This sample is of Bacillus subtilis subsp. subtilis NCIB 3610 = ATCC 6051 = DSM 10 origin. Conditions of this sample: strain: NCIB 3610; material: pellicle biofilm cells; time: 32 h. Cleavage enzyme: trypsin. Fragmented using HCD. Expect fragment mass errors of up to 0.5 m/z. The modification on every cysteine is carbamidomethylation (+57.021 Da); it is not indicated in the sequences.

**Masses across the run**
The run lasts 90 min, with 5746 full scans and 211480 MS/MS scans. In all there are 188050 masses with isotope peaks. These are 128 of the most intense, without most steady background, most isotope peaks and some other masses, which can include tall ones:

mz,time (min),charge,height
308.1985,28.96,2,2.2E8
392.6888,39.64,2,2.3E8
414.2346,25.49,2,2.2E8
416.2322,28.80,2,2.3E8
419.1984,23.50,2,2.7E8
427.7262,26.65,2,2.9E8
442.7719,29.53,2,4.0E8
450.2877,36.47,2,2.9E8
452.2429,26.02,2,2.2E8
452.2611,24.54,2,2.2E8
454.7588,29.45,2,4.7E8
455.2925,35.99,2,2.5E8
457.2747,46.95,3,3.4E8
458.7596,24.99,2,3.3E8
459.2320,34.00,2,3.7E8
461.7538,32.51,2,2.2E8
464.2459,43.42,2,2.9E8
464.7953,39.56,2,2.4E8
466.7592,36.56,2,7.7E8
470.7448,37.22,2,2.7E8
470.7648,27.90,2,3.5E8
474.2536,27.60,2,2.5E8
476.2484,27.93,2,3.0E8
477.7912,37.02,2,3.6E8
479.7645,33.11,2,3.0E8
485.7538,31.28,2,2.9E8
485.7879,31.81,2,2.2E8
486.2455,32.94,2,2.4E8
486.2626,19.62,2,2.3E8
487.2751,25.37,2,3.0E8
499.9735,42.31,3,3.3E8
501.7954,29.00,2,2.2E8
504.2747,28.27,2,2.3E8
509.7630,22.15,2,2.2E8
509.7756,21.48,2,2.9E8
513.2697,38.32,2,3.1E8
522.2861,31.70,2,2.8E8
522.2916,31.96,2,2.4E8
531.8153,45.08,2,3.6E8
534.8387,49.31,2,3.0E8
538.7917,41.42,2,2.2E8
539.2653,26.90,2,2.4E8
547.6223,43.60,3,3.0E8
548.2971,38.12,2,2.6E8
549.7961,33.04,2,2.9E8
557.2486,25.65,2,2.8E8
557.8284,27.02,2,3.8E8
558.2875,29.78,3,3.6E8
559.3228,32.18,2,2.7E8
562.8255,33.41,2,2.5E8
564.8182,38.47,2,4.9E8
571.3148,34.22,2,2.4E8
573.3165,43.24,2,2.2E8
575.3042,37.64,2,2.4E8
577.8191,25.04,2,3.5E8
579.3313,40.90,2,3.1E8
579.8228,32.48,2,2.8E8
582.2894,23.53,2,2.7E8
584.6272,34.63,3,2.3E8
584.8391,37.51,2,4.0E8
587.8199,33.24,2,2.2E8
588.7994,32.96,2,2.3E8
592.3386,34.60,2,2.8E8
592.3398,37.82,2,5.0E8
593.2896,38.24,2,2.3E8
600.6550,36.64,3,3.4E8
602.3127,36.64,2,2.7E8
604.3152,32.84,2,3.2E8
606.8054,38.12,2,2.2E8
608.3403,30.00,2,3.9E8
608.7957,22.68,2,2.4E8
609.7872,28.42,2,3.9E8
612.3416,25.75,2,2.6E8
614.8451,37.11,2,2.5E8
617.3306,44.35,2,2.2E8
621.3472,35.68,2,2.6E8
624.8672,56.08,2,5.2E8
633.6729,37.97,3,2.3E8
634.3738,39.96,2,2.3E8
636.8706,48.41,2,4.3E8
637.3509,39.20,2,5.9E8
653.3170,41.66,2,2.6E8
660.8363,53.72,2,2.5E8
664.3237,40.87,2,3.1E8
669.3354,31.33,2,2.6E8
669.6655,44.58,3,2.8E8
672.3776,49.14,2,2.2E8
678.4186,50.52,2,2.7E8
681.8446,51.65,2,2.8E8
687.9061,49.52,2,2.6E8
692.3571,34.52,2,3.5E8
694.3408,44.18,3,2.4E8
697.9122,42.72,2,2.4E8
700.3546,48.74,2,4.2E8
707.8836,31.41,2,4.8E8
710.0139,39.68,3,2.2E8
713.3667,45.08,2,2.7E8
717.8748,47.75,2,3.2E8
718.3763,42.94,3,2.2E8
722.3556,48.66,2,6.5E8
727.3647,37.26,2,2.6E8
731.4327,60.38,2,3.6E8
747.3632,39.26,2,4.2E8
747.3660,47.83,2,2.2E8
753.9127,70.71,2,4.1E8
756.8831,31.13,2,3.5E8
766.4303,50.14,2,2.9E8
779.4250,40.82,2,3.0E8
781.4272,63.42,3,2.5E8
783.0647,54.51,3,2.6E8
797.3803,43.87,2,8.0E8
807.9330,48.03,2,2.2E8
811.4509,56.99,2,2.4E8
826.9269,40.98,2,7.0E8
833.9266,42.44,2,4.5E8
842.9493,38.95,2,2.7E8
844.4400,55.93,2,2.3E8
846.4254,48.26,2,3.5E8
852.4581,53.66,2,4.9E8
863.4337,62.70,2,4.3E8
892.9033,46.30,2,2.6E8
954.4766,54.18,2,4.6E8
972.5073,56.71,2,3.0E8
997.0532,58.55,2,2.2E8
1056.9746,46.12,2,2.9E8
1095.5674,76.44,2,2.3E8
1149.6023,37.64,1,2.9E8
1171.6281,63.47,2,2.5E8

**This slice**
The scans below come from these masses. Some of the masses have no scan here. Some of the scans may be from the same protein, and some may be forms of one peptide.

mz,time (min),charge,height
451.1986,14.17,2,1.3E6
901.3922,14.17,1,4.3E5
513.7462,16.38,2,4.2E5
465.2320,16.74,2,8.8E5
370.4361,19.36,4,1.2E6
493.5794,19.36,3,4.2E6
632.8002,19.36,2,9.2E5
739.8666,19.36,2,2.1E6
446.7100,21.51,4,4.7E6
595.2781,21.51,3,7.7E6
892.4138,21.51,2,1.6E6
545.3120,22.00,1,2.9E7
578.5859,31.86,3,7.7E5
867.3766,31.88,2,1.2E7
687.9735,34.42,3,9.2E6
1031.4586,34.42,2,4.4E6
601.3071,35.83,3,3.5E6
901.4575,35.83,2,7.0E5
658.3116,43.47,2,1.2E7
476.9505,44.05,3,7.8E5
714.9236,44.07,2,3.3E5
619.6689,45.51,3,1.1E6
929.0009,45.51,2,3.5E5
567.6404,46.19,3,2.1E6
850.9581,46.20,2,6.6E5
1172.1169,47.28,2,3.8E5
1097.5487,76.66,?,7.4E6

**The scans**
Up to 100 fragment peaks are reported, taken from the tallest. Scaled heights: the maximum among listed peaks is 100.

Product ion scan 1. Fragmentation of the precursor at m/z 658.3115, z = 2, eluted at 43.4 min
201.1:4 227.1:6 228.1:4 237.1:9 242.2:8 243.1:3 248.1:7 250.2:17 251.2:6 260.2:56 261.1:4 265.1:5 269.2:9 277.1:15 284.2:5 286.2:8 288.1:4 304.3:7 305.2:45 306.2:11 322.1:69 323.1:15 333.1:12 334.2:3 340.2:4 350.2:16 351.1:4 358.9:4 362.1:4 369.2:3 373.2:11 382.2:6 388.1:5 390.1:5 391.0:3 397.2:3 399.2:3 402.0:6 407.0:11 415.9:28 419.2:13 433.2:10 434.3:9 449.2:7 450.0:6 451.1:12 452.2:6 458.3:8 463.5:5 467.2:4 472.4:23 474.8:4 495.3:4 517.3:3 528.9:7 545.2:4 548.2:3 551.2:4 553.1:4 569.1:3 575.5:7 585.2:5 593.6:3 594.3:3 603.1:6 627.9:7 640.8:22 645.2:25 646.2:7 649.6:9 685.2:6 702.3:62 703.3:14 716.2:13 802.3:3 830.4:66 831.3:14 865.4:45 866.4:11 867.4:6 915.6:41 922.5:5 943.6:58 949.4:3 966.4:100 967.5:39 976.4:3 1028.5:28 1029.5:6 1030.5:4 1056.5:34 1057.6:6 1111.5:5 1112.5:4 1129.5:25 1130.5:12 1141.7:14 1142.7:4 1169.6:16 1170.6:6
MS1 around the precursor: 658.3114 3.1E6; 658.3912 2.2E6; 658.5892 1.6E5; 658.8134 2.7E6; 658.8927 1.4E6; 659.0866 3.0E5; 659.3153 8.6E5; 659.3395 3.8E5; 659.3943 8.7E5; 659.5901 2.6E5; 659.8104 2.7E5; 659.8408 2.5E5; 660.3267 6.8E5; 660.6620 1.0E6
Annotated peaks: 306.2 [y2 +MR] | 419.2 [y3 +L] | 548.2 [y4 +E] | 645.2 [y5 +P] | 702.3 [y6 +G] | 865.4 [y7 +Y] | 966.4 [y8 +T] | 1129.5 [y9 +Y] | 350.2 [b2 +WY] | 451.1 [b3 +T] | 288.1 [y2-H2O] | 685.2 [y6-NH3] | 949.4 [y8-NH3] | 1111.5 [y9-H2O] | 333.1 [b2-NH3] | 322.1 [a2] | 433.2 [b3-H2O or y7++] | 649.6 [precursor-H2O++] | 351.1 [b2 M+1] | 646.2 [y5 M+1] | 703.3 [y6 M+1] | 866.4 [y7 M+1] | 967.5 [y8 M+1] | 1130.5 [y9 M+1]
Match: WYTYGPELMR [99%]
Source protein: Proline--tRNA ligase (proS, O31755)

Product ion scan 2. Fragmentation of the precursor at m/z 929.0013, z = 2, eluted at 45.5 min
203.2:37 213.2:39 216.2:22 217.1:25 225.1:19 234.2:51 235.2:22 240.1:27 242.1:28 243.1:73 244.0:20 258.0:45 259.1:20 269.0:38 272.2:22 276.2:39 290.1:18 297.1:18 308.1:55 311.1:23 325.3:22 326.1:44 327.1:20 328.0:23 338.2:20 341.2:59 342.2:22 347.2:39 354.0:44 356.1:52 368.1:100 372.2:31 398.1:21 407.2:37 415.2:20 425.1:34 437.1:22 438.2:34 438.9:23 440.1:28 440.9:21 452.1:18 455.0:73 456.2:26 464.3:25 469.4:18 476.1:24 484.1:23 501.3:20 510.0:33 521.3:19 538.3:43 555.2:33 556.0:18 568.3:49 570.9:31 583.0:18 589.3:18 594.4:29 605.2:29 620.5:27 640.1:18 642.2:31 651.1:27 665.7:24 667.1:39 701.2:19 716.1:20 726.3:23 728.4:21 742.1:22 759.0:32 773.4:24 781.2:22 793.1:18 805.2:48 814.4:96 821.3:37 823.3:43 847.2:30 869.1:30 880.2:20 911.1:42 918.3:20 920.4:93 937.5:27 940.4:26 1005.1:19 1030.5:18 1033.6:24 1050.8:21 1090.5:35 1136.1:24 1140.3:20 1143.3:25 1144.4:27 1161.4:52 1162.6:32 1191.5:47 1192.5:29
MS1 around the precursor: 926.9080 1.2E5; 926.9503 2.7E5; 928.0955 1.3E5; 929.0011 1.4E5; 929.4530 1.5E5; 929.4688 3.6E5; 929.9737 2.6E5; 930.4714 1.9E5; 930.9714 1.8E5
Annotated peaks: 276.2 [y2 +EK] | 407.2 [y3 +M] | 821.3 [y6 +REE] | 920.4 [y7 +V] | 1033.6 [y8 +I] | 1161.4 [y9 +Q] | 759.0 [y12++ +NIQ] | 213.2 [b2 +VI] | 341.2 [b3 +Q] | 455.0 [b4 +N] | 568.3 [b5 +I] | 937.5 [b8 +QQI] | 437.1 [b4-H2O] | 438.2 [b4-NH3] | 456.2 [b4 M+1] | 1162.6 [y9 M+1]
Match: VIQNIQQIVREEMEK [99%]
Source protein: Proline--tRNA ligase (proS, O31755)

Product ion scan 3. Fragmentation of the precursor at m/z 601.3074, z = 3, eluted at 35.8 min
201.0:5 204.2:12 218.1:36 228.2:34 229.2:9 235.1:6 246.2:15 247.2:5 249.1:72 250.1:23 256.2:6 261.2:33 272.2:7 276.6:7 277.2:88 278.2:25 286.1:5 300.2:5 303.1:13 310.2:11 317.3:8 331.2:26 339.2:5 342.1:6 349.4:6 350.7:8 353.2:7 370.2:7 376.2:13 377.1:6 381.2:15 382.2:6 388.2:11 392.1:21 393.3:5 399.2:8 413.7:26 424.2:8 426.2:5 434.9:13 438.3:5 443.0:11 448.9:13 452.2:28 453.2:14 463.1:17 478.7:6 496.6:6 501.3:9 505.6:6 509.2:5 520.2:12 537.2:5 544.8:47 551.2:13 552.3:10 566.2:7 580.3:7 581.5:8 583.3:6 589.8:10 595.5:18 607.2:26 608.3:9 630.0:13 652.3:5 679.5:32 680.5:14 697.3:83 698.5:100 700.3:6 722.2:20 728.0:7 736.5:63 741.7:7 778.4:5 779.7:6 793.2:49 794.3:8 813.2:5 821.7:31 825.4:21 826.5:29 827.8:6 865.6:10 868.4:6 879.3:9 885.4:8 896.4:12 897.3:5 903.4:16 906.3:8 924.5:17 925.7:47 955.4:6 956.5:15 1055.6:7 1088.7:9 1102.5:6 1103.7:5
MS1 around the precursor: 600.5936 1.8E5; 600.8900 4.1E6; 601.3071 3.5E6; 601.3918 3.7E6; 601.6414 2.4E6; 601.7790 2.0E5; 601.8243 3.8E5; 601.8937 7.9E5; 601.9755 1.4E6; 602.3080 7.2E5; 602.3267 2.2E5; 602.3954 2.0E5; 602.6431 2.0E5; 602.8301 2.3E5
Annotated peaks: 204.2 [y2 +GK] | 261.2 [y3 +G] | 392.1 [y4 +M] | 463.1 [y5 +A] | 520.2 [y6 +G] | 607.2 [y7 +S] | 722.2 [y8 +D] | 906.3 [y10 +IA] | 1102.5 [y12 +PV] | 630.0 [y13++ +R] | 679.5 [y14++ +V] | 736.5 [y15++ +N] | 821.7 [y17++ +GI] | 218.1 [b2 +CG] | 331.2 [b3 +I] | 700.3 [b6 +NVR] | 350.7 [b6++] | 399.2 [b7++ +P] | 896.4 [b8 +V] | 448.9 [b8++] | 879.3 [b8-NH3] | 303.1 [a3] | 793.2 [y16++ or y9] | 595.5 [precursor-H2O+++] | 393.3 [y4 M+1] | 608.3 [y7 M+1] | 897.3 [b8 M+1]
Match: CGINVRPVIADSGAMGGK [99%]
Source protein: Proline--tRNA ligase (proS, O31755)

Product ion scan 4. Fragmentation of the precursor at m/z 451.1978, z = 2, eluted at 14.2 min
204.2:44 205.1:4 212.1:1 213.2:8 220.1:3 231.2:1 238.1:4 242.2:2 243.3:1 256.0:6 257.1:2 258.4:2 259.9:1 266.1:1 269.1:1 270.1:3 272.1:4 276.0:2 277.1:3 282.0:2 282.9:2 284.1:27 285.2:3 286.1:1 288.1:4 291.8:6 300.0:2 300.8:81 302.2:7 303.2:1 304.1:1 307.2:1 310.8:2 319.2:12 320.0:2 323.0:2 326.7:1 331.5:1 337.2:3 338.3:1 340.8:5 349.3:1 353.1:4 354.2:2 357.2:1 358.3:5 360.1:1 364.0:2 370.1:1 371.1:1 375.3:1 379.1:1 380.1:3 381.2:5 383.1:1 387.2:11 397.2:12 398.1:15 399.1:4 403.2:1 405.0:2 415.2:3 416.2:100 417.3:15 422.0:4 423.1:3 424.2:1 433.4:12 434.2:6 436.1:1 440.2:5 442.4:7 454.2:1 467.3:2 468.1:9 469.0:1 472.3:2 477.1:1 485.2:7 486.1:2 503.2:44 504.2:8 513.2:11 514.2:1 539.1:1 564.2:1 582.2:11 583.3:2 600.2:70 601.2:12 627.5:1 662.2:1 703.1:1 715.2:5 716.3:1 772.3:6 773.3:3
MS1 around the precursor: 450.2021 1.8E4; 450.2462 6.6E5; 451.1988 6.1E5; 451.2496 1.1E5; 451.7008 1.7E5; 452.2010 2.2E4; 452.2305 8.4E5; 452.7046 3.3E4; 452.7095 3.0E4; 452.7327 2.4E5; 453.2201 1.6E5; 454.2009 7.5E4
Annotated peaks: 204.2 [y2 +GK] | 319.2 [y3 +D] | 416.2 [y4 +P] | 503.2 [y5 +S] | 600.2 [y6 +P] | 300.8 [y6++] | 772.3 [y8 +GD] | 398.1 [y4-H2O] | 485.2 [y5-H2O] | 582.2 [y6-H2O] | 284.1 [b3-H2O] | 381.2 [b4-H2O] | 468.1 [b5-H2O] | 417.3 [y4 M+1] | 469.0 [b5-H2O M+1] | 504.2 [y5 M+1] | 601.2 [y6 M+1] | 773.3 [y8 M+1]
Match: EGDPSPDGK [99%]
Source protein: Proline--tRNA ligase (proS, O31755)

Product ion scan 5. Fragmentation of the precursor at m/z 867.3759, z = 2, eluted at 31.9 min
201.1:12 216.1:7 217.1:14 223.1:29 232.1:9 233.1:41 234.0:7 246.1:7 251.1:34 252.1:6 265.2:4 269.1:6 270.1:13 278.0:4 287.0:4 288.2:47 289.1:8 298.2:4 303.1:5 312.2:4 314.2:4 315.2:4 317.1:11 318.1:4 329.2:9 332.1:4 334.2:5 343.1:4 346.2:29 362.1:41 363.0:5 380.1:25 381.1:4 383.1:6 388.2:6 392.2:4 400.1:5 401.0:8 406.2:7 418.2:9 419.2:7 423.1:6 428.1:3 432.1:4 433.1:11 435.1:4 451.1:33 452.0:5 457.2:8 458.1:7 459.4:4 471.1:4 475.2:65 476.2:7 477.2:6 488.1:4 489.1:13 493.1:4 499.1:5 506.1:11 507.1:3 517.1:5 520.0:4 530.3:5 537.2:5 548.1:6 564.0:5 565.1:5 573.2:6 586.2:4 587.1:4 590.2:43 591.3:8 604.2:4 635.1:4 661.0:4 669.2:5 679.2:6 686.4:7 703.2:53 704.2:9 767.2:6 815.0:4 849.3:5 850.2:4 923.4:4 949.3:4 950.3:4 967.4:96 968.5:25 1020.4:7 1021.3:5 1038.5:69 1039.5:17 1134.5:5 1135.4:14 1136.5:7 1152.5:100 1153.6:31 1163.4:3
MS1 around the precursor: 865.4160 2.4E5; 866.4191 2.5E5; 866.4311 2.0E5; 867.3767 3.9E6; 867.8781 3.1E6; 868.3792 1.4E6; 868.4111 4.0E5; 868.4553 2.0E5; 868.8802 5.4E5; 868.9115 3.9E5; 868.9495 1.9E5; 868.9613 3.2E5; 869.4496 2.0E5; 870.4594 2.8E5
Annotated peaks: 232.1 [y2 +GR] | 346.2 [y3 +N] | 475.2 [y4 +E] | 590.2 [y5 +D] | 703.2 [y6 +L] | 967.4 [y8 +TY] | 1038.5 [y9 +A] | 1152.5 [y10 +N] | 251.1 [b2 +YS] | 380.1 [b3 +E] | 451.1 [b4 +A] | 767.2 [b7 +MNA] | 329.2 [y3-NH3] | 457.2 [y4-H2O] | 573.2 [y5-NH3] | 1134.5 [y10-H2O] | 1135.4 [y10-NH3] | 233.1 [b2-H2O] | 362.1 [b3-H2O] | 433.1 [b4-H2O] | 679.2 [b6-NH3] | 223.1 [a2] | 423.1 [a4] | 363.0 [b3-H2O M+1] | 381.1 [b3 M+1] | 452.0 [b4 M+1] | 476.2 [y4 M+1] | 591.3 [y5 M+1] | 704.2 [y6 M+1] | 968.5 [y8 M+1] | 1039.5 [y9 M+1] | 1136.5 [y10-NH3 M+1] | 1153.6 [y10 M+1]
Match: YSEAMNATYLDENGR [99%]
Source protein: Proline--tRNA ligase (proS, O31755)

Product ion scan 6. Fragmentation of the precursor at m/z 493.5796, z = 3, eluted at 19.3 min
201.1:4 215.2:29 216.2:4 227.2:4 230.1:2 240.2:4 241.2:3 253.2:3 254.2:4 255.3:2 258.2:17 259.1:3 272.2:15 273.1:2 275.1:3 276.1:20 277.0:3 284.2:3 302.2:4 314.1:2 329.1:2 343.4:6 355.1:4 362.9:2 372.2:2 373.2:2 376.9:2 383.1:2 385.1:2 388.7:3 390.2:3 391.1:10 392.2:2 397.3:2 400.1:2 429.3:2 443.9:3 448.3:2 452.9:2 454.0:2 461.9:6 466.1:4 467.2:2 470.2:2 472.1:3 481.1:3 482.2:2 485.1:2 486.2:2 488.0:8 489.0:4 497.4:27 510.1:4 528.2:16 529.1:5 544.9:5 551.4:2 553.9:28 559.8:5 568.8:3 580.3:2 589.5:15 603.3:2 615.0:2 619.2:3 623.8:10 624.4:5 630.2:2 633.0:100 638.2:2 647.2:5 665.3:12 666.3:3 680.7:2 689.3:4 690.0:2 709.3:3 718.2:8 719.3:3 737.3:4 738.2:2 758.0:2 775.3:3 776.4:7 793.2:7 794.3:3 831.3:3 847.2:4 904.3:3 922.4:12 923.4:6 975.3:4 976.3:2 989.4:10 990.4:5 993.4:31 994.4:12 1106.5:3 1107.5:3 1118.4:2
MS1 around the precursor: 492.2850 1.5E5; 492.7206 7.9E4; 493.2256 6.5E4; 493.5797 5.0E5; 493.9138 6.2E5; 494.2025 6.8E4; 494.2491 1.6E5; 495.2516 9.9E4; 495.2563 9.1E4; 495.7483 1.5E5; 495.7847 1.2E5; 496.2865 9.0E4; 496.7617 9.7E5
Annotated peaks: 276.1 [y2 +EK] | 391.1 [y3 +D] | 528.2 [y4 +H] | 665.3 [y5 +H] | 922.4 [y7 +EQ] | 993.4 [y8 +A] | 497.4 [y8++] | 1106.5 [y9 +I] | 553.9 [y9++] | 589.5 [y10++ +A] | 633.0 [y11++ +S] | 689.3 [y12++ +L] | 215.2 [b2 +TL] | 302.2 [b3 +S] | 373.2 [b4 +A] | 486.2 [b5 +I] | 258.2 [y2-H2O] | 623.8 [y11-H2O++] | 284.2 [b3-H2O] | 392.2 [y3 M+1] | 529.1 [y4 M+1] | 666.3 [y5 M+1] | 923.4 [y7 M+1] | 994.4 [y8 M+1]
Match: TLSAIAEQHHDEK [99%]
Source protein: Proline--tRNA ligase (proS, O31755)

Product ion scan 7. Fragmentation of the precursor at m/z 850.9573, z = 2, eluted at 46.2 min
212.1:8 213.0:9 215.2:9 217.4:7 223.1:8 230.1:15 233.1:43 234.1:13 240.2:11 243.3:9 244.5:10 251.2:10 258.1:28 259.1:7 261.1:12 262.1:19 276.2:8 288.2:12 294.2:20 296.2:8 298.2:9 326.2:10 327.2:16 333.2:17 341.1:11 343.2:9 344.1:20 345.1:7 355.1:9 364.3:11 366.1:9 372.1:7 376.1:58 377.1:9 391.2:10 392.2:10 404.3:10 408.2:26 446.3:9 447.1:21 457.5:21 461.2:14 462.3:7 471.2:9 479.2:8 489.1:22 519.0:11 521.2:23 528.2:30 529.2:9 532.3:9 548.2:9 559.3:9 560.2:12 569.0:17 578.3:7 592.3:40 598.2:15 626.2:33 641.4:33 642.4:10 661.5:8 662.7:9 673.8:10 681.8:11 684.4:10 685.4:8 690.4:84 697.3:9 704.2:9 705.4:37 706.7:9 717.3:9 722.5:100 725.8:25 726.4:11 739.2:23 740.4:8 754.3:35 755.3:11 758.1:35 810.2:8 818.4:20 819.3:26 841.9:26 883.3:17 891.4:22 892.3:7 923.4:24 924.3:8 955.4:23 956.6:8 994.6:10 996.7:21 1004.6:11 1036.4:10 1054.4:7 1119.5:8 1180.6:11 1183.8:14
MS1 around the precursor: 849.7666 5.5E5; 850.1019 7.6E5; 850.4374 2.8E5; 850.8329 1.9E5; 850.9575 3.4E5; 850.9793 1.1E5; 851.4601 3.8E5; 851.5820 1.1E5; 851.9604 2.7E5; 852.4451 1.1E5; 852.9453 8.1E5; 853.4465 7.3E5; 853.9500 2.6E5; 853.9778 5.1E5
Annotated peaks: 294.2 [y2 +M(ox)K] | 408.2 [y3 +N] | 521.2 [y4 +L] | 592.3 [y5 +A] | 705.4 [y6 +L] | 818.4 [y7 +I] | 955.4 [y8 +H] | 673.8 [y11++ +YDL] | 722.5 [y12++ +P] | 758.1 [y13++ +A] | 258.1 [b3 +SVA] | 355.1 [b4 +P] | 883.3 [b8] | 1180.6 [b11 +ILA] | 240.2 [b3-H2O] | 230.1 [a3] | 327.2 [a4] | 841.9 [precursor-H2O++]
Match: SVAPYDLHILALNM(ox)K [99%]
Source protein: Proline--tRNA ligase (proS, O31755)

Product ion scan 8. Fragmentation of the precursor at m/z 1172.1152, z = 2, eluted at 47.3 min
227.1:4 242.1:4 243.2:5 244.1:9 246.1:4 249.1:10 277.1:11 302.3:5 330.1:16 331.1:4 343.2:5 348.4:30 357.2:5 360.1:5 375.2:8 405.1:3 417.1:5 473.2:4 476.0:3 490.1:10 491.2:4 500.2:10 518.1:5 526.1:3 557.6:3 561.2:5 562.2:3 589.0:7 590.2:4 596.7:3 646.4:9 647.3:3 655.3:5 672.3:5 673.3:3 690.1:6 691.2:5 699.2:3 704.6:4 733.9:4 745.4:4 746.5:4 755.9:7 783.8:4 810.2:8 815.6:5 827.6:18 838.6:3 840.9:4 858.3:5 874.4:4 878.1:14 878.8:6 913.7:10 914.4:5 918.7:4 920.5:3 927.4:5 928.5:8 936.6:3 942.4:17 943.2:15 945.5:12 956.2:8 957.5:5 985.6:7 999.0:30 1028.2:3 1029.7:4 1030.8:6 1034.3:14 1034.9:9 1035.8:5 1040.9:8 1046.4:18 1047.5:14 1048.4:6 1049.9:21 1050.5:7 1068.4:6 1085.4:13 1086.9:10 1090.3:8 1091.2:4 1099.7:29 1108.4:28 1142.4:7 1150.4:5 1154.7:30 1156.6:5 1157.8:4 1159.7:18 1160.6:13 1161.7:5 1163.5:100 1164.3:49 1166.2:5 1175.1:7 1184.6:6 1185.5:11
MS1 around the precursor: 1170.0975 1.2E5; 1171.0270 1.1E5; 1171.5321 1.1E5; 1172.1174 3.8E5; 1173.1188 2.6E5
Annotated peaks: 246.1 [y2 +VK] | 375.2 [y3 +E] | 490.1 [y4 +D] | 646.4 [y5 +R] | 745.4 [y6 +V] | 858.3 [y7 +L] | 945.5 [y8 +S] | 1046.4 [y9 +T] | 1159.7 [y10 +I] | 878.1 [y15++] | 913.7 [y16++ +A] | 1034.3 [y19++ +ALG] | 277.1 [b2 +EF] | 518.1 [b5 +ALG] | 956.2 [b9] | 1085.4 [b10 +E] | 1184.6 [b11 +V] | 357.2 [y3-H2O] | 473.2 [y4-NH3] | 330.1 [b3-H2O] | 500.2 [b5-H2O] | 672.3 [b7-H2O] | 249.1 [a2] | 827.6 [y14++ or b8] | 928.5 [a9 or y8-NH3] | 1163.5 [precursor-H2O++] | 491.2 [y4 M+1] | 647.3 [y5 M+1] | 1047.5 [y9 M+1] | 1160.6 [y10 M+1]
Match: EFALGATHEEVITSLVRDEVK [99%]
Source protein: Proline--tRNA ligase (proS, O31755)

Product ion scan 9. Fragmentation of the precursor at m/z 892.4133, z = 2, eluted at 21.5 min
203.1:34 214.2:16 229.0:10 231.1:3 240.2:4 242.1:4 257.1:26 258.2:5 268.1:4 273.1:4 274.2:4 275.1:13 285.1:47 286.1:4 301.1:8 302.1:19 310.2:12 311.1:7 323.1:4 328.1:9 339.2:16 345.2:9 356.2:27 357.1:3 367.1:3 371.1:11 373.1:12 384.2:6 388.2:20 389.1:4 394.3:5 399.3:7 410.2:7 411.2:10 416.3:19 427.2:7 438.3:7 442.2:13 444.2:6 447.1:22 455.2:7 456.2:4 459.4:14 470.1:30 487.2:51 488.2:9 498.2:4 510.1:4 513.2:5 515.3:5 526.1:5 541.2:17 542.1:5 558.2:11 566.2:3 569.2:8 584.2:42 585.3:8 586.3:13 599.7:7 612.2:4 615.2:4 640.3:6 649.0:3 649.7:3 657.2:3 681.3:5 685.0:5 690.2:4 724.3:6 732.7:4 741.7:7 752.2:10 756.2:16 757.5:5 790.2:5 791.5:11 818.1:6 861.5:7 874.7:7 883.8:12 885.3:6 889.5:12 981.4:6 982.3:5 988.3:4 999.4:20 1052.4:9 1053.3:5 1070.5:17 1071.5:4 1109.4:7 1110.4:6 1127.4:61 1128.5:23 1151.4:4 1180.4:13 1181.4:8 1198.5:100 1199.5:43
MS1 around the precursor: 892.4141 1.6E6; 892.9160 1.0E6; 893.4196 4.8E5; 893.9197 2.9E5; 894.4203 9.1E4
Annotated peaks: 310.2 [y2 +YK] | 447.1 [y3 +H] | 584.2 [y4 +H] | 756.2 [y6 +GD] | 885.3 [y7 +E] | 999.4 [y8 +N] | 1070.5 [y9 +A] | 1127.4 [y10 +G] | 1198.5 [y11 +A] | 599.7 [y11++] | 791.5 [y15++] | 203.1 [b2 +AM] | 302.1 [b3 +V] | 416.3 [b4 +N] | 487.2 [b5 +A] | 586.3 [b6 +V] | 657.2 [b7 +A] | 566.2 [y4-H2O] | 681.3 [y5-H2O] | 981.4 [y8-H2O] | 1052.4 [y9-H2O] | 1109.4 [y10-H2O] | 1180.4 [y11-H2O] | 470.1 [b5-NH3] | 569.2 [b6-NH3] | 640.3 [b7-NH3] | 388.2 [a4] | 558.2 [a6] | 488.2 [b5 M+1] | 585.3 [y4 M+1] | 1071.5 [y9 M+1] | 1128.5 [y10 M+1] | 1199.5 [y11 M+1]
Match: AMVNAVAGANEGDHHYK [99%]
Source protein: Proline--tRNA ligase (proS, O31755)

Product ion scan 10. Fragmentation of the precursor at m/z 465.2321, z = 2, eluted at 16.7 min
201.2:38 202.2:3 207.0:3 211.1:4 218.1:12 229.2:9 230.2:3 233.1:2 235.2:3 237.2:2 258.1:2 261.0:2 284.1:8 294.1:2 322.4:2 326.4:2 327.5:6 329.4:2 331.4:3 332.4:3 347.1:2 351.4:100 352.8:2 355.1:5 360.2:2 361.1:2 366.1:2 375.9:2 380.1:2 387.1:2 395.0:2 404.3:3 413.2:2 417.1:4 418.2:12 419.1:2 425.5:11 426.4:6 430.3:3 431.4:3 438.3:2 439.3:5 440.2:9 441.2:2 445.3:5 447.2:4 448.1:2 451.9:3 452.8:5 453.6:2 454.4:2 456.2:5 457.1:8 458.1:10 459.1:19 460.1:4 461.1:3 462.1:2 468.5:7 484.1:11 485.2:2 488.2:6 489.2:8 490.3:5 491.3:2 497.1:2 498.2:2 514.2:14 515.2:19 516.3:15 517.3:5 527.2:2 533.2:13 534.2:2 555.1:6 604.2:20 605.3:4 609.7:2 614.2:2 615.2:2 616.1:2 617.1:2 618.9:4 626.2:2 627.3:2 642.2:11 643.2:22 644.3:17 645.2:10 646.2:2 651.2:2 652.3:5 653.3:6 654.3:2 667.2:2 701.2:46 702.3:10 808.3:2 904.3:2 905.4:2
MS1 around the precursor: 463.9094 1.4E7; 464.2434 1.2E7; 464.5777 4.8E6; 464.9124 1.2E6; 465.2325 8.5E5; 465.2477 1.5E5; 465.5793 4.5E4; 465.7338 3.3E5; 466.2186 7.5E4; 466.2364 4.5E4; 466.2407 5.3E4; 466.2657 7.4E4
Annotated peaks: 218.1 [y2 +AK] | 347.1 [y3 +E] | 418.2 [y4 +A] | 533.2 [y5 +D] | 604.2 [y6 +A] | 701.2 [y7 +P] | 351.4 [y7++] | 229.2 [b2 +EV] | 515.2 [y5-H2O] | 211.1 [b2-H2O] | 201.2 [a2] | 484.1 [a5] | 457.1 [precursor-NH3++] | 419.1 [y4 M+1] | 534.2 [y5 M+1] | 605.3 [y6 M+1] | 702.3 [y7 M+1]
Match: EVPADAEAK [80%]
Source protein: Proline--tRNA ligase (proS, O31755), if the peptide is right

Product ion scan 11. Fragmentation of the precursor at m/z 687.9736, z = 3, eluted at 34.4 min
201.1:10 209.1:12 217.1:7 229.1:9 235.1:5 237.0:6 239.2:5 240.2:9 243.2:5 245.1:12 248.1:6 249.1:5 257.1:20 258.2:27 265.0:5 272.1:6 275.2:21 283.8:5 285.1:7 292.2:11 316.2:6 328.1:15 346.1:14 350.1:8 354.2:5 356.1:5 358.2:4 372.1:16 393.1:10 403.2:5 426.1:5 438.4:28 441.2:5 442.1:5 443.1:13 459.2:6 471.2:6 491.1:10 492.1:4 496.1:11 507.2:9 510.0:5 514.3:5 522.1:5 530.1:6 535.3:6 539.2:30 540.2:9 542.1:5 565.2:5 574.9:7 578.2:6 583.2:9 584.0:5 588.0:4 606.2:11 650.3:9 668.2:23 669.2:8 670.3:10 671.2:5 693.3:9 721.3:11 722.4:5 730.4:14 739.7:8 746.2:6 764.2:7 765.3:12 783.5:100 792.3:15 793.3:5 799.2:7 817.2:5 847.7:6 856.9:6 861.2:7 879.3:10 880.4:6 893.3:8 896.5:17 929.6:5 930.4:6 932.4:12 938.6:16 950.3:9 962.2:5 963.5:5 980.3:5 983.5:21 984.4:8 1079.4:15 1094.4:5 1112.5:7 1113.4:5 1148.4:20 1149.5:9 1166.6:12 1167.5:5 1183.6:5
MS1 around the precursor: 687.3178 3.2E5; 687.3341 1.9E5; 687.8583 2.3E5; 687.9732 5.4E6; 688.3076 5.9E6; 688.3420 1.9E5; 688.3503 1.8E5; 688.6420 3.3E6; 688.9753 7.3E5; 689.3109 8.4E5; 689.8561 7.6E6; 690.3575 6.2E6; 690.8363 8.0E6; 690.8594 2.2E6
Annotated peaks: 275.2 [y2 +QK] | 539.2 [y4 +TY] | 668.2 [y5 +E] | 783.5 [y6 +D] | 896.5 [y7 +L] | 983.5 [y8 +S] | 1112.5 [y9 +E] | 1183.6 [y10 +A] | 856.9 [y15++] | 938.6 [y16++ +Y] | 350.1 [b3 +DAY] | 721.3 [b6 +SFH] | 792.3 [b7 +A] | 879.3 [b8 +S] | 1079.4 [b10 +AE] | 257.1 [y2-H2O] | 258.2 [y2-NH3] | 650.3 [y5-H2O] | 765.3 [y6-H2O] | 932.4 [b9-H2O] | 1148.4 [b11-H2O] | 1166.6 [b11 or y10-NH3] | 669.2 [y5 M+1] | 722.4 [b6 M+1] | 793.3 [b7 M+1] | 880.4 [b8 M+1] | 984.4 [y8 M+1] | 1113.4 [y9 M+1] | 1149.5 [b11-H2O M+1]
Match: DAYSFHASAESLDETYQK [99%]
Source protein: Proline--tRNA ligase (proS, O31755)

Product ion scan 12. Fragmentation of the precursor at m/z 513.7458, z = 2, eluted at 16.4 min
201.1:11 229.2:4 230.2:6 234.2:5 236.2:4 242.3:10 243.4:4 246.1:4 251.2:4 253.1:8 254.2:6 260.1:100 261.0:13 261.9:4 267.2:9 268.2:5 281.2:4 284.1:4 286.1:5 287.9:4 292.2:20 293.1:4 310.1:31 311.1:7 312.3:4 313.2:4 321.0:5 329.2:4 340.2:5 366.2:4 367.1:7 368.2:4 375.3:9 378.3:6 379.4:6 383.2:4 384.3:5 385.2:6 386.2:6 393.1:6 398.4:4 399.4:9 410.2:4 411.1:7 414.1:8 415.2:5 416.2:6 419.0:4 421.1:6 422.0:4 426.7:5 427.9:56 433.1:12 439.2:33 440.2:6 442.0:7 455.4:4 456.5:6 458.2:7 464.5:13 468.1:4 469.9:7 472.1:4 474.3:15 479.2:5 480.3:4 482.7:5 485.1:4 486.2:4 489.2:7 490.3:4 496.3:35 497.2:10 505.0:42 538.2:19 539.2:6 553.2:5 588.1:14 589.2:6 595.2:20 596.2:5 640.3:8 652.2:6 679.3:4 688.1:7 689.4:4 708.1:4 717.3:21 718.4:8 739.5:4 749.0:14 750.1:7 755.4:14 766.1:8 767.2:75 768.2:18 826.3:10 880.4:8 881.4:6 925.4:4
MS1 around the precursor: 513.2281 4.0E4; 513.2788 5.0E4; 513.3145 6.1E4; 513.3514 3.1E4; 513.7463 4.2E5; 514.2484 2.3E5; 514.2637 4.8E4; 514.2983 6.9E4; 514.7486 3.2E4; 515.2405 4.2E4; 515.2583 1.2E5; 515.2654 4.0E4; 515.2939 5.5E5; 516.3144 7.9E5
Annotated peaks: 260.1 [y2 +IK] | 489.2 [y4 +ND] | 717.3 [y6 +EV] | 427.9 [y7++ +H] | 310.1 [b3 +GDH] | 439.2 [b4 +E] | 538.2 [b5 +V] | 652.2 [b6 +N] | 767.2 [b7 +D] | 880.4 [b8 +I] | 292.2 [b3-H2O] | 421.1 [b4-H2O] | 505.0 [precursor-H2O++] | 440.2 [b4 M+1] | 539.2 [b5 M+1] | 718.4 [y6 M+1] | 768.2 [b7 M+1] | 881.4 [b8 M+1]
Match: GDHEVNDIK [99%]
Source protein: Proline--tRNA ligase (proS, O31755)

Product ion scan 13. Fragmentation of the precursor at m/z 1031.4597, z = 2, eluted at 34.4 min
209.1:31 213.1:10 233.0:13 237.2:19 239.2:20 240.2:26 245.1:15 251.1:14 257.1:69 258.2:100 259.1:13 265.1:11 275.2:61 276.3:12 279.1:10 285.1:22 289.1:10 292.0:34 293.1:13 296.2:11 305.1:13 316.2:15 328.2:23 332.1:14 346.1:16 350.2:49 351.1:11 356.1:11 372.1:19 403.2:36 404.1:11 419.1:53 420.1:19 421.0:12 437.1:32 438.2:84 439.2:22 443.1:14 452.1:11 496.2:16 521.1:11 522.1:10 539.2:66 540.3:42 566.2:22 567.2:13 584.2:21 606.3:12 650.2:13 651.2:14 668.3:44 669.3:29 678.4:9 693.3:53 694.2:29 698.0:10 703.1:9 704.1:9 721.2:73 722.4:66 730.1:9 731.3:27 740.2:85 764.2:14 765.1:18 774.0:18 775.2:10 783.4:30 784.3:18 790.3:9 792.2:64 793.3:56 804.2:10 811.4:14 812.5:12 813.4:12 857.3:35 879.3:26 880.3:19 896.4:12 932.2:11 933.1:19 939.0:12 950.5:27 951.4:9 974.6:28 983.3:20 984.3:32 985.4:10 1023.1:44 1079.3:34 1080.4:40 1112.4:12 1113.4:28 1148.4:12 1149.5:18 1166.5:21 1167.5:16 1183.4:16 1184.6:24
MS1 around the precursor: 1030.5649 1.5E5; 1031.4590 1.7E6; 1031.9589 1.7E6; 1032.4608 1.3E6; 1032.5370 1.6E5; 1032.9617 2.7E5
The same neutral mass as scan 11, in a different charge state and at about the same time. Shared peaks include scan 11's y4, y5, y6, y7, y8, y9, y10 and y15++.
Annotated peaks: 275.2 [y2 +QK] | 438.2 [y3 +Y] | 539.2 [y4 +T] | 668.3 [y5 +E] | 783.4 [y6 +D] | 896.4 [y7 +L] | 983.3 [y8 +S] | 1112.4 [y9 +E] | 1183.4 [y10 +A] | 740.2 [y13++ +HAS] | 857.3 [y15++ +SF] | 350.2 [b3 +DAY] | 437.1 [b4 +S] | 584.2 [b5 +F] | 721.2 [b6 +H] | 792.2 [b7 +A] | 879.3 [b8 +S] | 950.5 [b9 +A] | 1079.3 [b10 +E] | 1166.5 [b11 +S] | 257.1 [y2-H2O] | 332.1 [b3-H2O] | 419.1 [b4-H2O] | 566.2 [b5-H2O] | 703.1 [b6-H2O] | 1148.4 [b11-H2O] | 693.3 [a6] | 764.2 [a7] | 351.1 [b3 M+1] | 439.2 [y3 M+1] | 784.3 [y6 M+1] | 880.3 [b8 M+1] | 951.4 [b9 M+1] | 1167.5 [b11 M+1]
Match: DAYSFHASAESLDETYQK [99%]
Source protein: Proline--tRNA ligase (proS, O31755)

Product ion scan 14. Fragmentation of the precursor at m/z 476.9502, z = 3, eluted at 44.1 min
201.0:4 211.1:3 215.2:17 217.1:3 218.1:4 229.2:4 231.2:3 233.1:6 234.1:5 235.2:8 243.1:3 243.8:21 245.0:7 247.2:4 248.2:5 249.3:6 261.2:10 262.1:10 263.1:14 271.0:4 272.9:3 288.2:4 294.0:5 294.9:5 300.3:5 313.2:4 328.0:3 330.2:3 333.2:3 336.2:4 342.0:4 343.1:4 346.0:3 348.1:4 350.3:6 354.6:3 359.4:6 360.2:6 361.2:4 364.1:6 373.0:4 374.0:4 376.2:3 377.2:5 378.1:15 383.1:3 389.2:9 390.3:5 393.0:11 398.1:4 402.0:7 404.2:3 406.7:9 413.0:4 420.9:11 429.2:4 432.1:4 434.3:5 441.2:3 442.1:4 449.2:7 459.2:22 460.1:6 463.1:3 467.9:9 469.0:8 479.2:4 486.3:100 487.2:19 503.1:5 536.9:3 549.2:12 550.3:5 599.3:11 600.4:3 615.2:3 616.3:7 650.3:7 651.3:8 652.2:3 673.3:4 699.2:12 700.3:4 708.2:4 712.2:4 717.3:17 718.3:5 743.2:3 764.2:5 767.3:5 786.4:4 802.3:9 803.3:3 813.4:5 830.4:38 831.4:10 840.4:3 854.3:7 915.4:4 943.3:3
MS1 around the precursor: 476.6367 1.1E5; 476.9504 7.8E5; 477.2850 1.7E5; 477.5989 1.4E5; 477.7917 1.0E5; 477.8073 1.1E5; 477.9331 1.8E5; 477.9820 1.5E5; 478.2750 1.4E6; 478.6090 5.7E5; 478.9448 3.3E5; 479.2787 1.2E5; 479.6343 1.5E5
Annotated peaks: 389.2 [y3 +TLR] | 486.3 [y4 +P] | 243.8 [y4++] | 599.3 [y5 +I] | 616.3 [b5] | 717.3 [b6 +T] | 830.4 [b7 +L] | 406.7 [b7-H2O++] | 487.2 [y4 M+1] | 600.4 [y5 M+1] | 718.3 [b6 M+1] | 831.4 [b7 M+1]
Match: MRQSLTLIPTLR [90%]
Source protein: Proline--tRNA ligase (proS, O31755)

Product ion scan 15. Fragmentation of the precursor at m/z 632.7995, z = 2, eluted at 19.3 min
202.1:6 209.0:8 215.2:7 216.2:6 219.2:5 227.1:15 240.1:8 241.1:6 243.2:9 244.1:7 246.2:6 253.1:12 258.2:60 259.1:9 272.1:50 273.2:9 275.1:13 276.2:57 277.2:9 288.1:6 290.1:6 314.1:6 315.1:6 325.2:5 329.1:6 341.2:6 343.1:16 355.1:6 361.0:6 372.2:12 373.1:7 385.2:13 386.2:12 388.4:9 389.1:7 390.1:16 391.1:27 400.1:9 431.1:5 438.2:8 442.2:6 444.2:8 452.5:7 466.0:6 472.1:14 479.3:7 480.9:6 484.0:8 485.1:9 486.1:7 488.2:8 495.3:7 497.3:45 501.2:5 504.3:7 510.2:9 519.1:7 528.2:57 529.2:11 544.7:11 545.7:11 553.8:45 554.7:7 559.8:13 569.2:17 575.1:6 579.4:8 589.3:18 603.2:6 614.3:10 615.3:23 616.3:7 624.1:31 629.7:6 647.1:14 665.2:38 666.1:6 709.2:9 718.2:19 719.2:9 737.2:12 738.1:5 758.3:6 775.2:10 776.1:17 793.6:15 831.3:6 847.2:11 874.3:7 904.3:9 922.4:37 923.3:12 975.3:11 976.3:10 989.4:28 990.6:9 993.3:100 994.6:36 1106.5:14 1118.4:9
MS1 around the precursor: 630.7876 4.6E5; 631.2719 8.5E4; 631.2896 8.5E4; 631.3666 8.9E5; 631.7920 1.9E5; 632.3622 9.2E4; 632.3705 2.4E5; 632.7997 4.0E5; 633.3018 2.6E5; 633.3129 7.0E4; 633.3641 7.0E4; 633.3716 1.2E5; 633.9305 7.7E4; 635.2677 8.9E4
Relative to scan 6, this peptide measures about 214.13 Da lighter. The two peak together, so the shorter may have broken off the longer in the ion source. Recurring here: scan 6's y4, y5, y7, y8, y8++, y9, y9++ and y10++. Shifted by that mass: that scan's b5 to 272.1 (b3 here).
Annotated peaks: 276.2 [y2 +EK] | 391.1 [y3 +D] | 528.2 [y4 +H] | 665.2 [y5 +H] | 922.4 [y7 +EQ] | 993.3 [y8 +A] | 497.3 [y8++] | 1106.5 [y9 +I] | 553.8 [y9++] | 589.3 [y10++ +A] | 272.1 [b3 +SAI] | 343.1 [b4 +A] | 472.1 [b5 +E] | 737.2 [b7 +QH] | 874.3 [b8 +H] | 989.4 [b9 +D] | 1118.4 [b10 +E] | 559.8 [b10++] | 904.3 [y7-H2O] | 975.3 [y8-H2O] | 325.2 [b4-H2O] | 315.1 [a4] | 444.2 [a5] | 624.1 [precursor-H2O++] | 529.2 [y4 M+1] | 666.1 [y5 M+1] | 738.1 [b7 M+1] | 923.3 [y7 M+1] | 990.6 [b9 M+1]
Match: SAIAEQHHDEK [99%]
Source protein: Proline--tRNA ligase (proS, O31755)

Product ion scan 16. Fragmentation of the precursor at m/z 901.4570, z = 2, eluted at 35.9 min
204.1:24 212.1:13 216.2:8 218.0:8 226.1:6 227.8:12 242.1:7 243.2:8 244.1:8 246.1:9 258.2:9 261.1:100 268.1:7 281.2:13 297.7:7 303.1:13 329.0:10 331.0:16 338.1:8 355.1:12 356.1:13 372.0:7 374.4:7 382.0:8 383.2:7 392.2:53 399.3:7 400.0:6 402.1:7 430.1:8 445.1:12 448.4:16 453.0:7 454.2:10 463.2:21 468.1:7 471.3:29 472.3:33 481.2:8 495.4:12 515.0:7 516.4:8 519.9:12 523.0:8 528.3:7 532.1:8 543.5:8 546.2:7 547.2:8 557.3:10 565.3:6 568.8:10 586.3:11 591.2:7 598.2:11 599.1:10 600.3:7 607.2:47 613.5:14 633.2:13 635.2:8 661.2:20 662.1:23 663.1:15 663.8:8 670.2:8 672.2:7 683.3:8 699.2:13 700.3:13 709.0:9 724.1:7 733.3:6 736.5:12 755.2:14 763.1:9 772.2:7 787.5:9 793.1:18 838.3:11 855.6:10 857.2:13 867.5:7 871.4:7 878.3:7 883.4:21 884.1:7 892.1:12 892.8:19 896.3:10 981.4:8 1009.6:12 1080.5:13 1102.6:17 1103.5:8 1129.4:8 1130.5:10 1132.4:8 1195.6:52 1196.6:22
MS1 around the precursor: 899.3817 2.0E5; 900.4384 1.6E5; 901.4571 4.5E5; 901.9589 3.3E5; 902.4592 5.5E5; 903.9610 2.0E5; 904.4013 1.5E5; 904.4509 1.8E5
The same neutral mass as scan 3, at another charge and at about the same time. Shared peaks include that scan's b6, y2, y3, y4, y5, y7, y12 and y15++.
Annotated peaks: 204.1 [y2 +GK] | 261.1 [y3 +G] | 392.2 [y4 +M] | 463.2 [y5 +A] | 607.2 [y7 +SG] | 1102.6 [y12] | 736.5 [y15++ +NVR] | 793.1 [y16++ +I] | 218.0 [b2 +CG] | 331.0 [b3 +I] | 445.1 [b4 +N] | 700.3 [b6 +VR] | 1009.6 [b9 +PVI] | 1080.5 [b10 +A] | 1195.6 [b11 +D] | 243.2 [y3-H2O] | 683.3 [b6-NH3] | 303.1 [a3] | 1103.5 [y12 M+1] | 1196.6 [b11 M+1]
Match: CGINVRPVIADSGAMGGK [99%]
Source protein: Proline--tRNA ligase (proS, O31755)

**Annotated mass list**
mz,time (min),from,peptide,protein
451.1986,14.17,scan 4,EGDPSPDGK,proS
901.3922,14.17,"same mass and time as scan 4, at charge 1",EGDPSPDGK,proS
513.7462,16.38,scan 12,GDHEVNDIK,proS
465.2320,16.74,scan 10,EVPADAEAK (uncertain),"proS, if the peptide is right"
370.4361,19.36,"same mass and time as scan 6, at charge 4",TLSAIAEQHHDEK,proS
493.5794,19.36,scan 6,TLSAIAEQHHDEK,proS
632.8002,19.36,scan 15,SAIAEQHHDEK,proS
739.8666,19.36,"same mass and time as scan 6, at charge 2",TLSAIAEQHHDEK,proS
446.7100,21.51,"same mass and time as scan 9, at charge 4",AMVNAVAGANEGDHHYK,proS
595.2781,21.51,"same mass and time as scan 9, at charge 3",AMVNAVAGANEGDHHYK,proS
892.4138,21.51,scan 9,AMVNAVAGANEGDHHYK,proS
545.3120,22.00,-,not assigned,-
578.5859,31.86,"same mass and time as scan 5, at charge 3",YSEAMNATYLDENGR,proS
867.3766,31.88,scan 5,YSEAMNATYLDENGR,proS
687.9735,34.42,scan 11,DAYSFHASAESLDETYQK,proS
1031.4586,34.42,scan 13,DAYSFHASAESLDETYQK,proS
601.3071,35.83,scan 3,CGINVRPVIADSGAMGGK,proS
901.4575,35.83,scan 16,CGINVRPVIADSGAMGGK,proS
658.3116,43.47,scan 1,WYTYGPELMR,proS
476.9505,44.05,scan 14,MRQSLTLIPTLR,proS
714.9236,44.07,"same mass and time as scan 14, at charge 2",MRQSLTLIPTLR,proS
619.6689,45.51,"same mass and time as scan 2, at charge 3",VIQNIQQIVREEMEK,proS
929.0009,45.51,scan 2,VIQNIQQIVREEMEK,proS
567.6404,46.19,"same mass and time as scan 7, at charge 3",SVAPYDLHILALNM(ox)K,proS
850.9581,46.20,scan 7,SVAPYDLHILALNM(ox)K,proS
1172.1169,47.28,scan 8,EFALGATHEEVITSLVRDEVK,proS
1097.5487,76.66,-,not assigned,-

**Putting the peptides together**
- Scans 1, 2, 3, 4, 5, 6, 7, 8, 9, 11, 12, 13, 14, 15 and 16: 13 peptides of Proline--tRNA ligase (proS, O31755). These scans cover residues 1-12, 49-63, 86-95, 103-123, 159-176, 188-205, 296-304, 352-368, 389-397, 418-432, 448-460 and 467-481 of its 564 residues. Scan 10 may belong here too.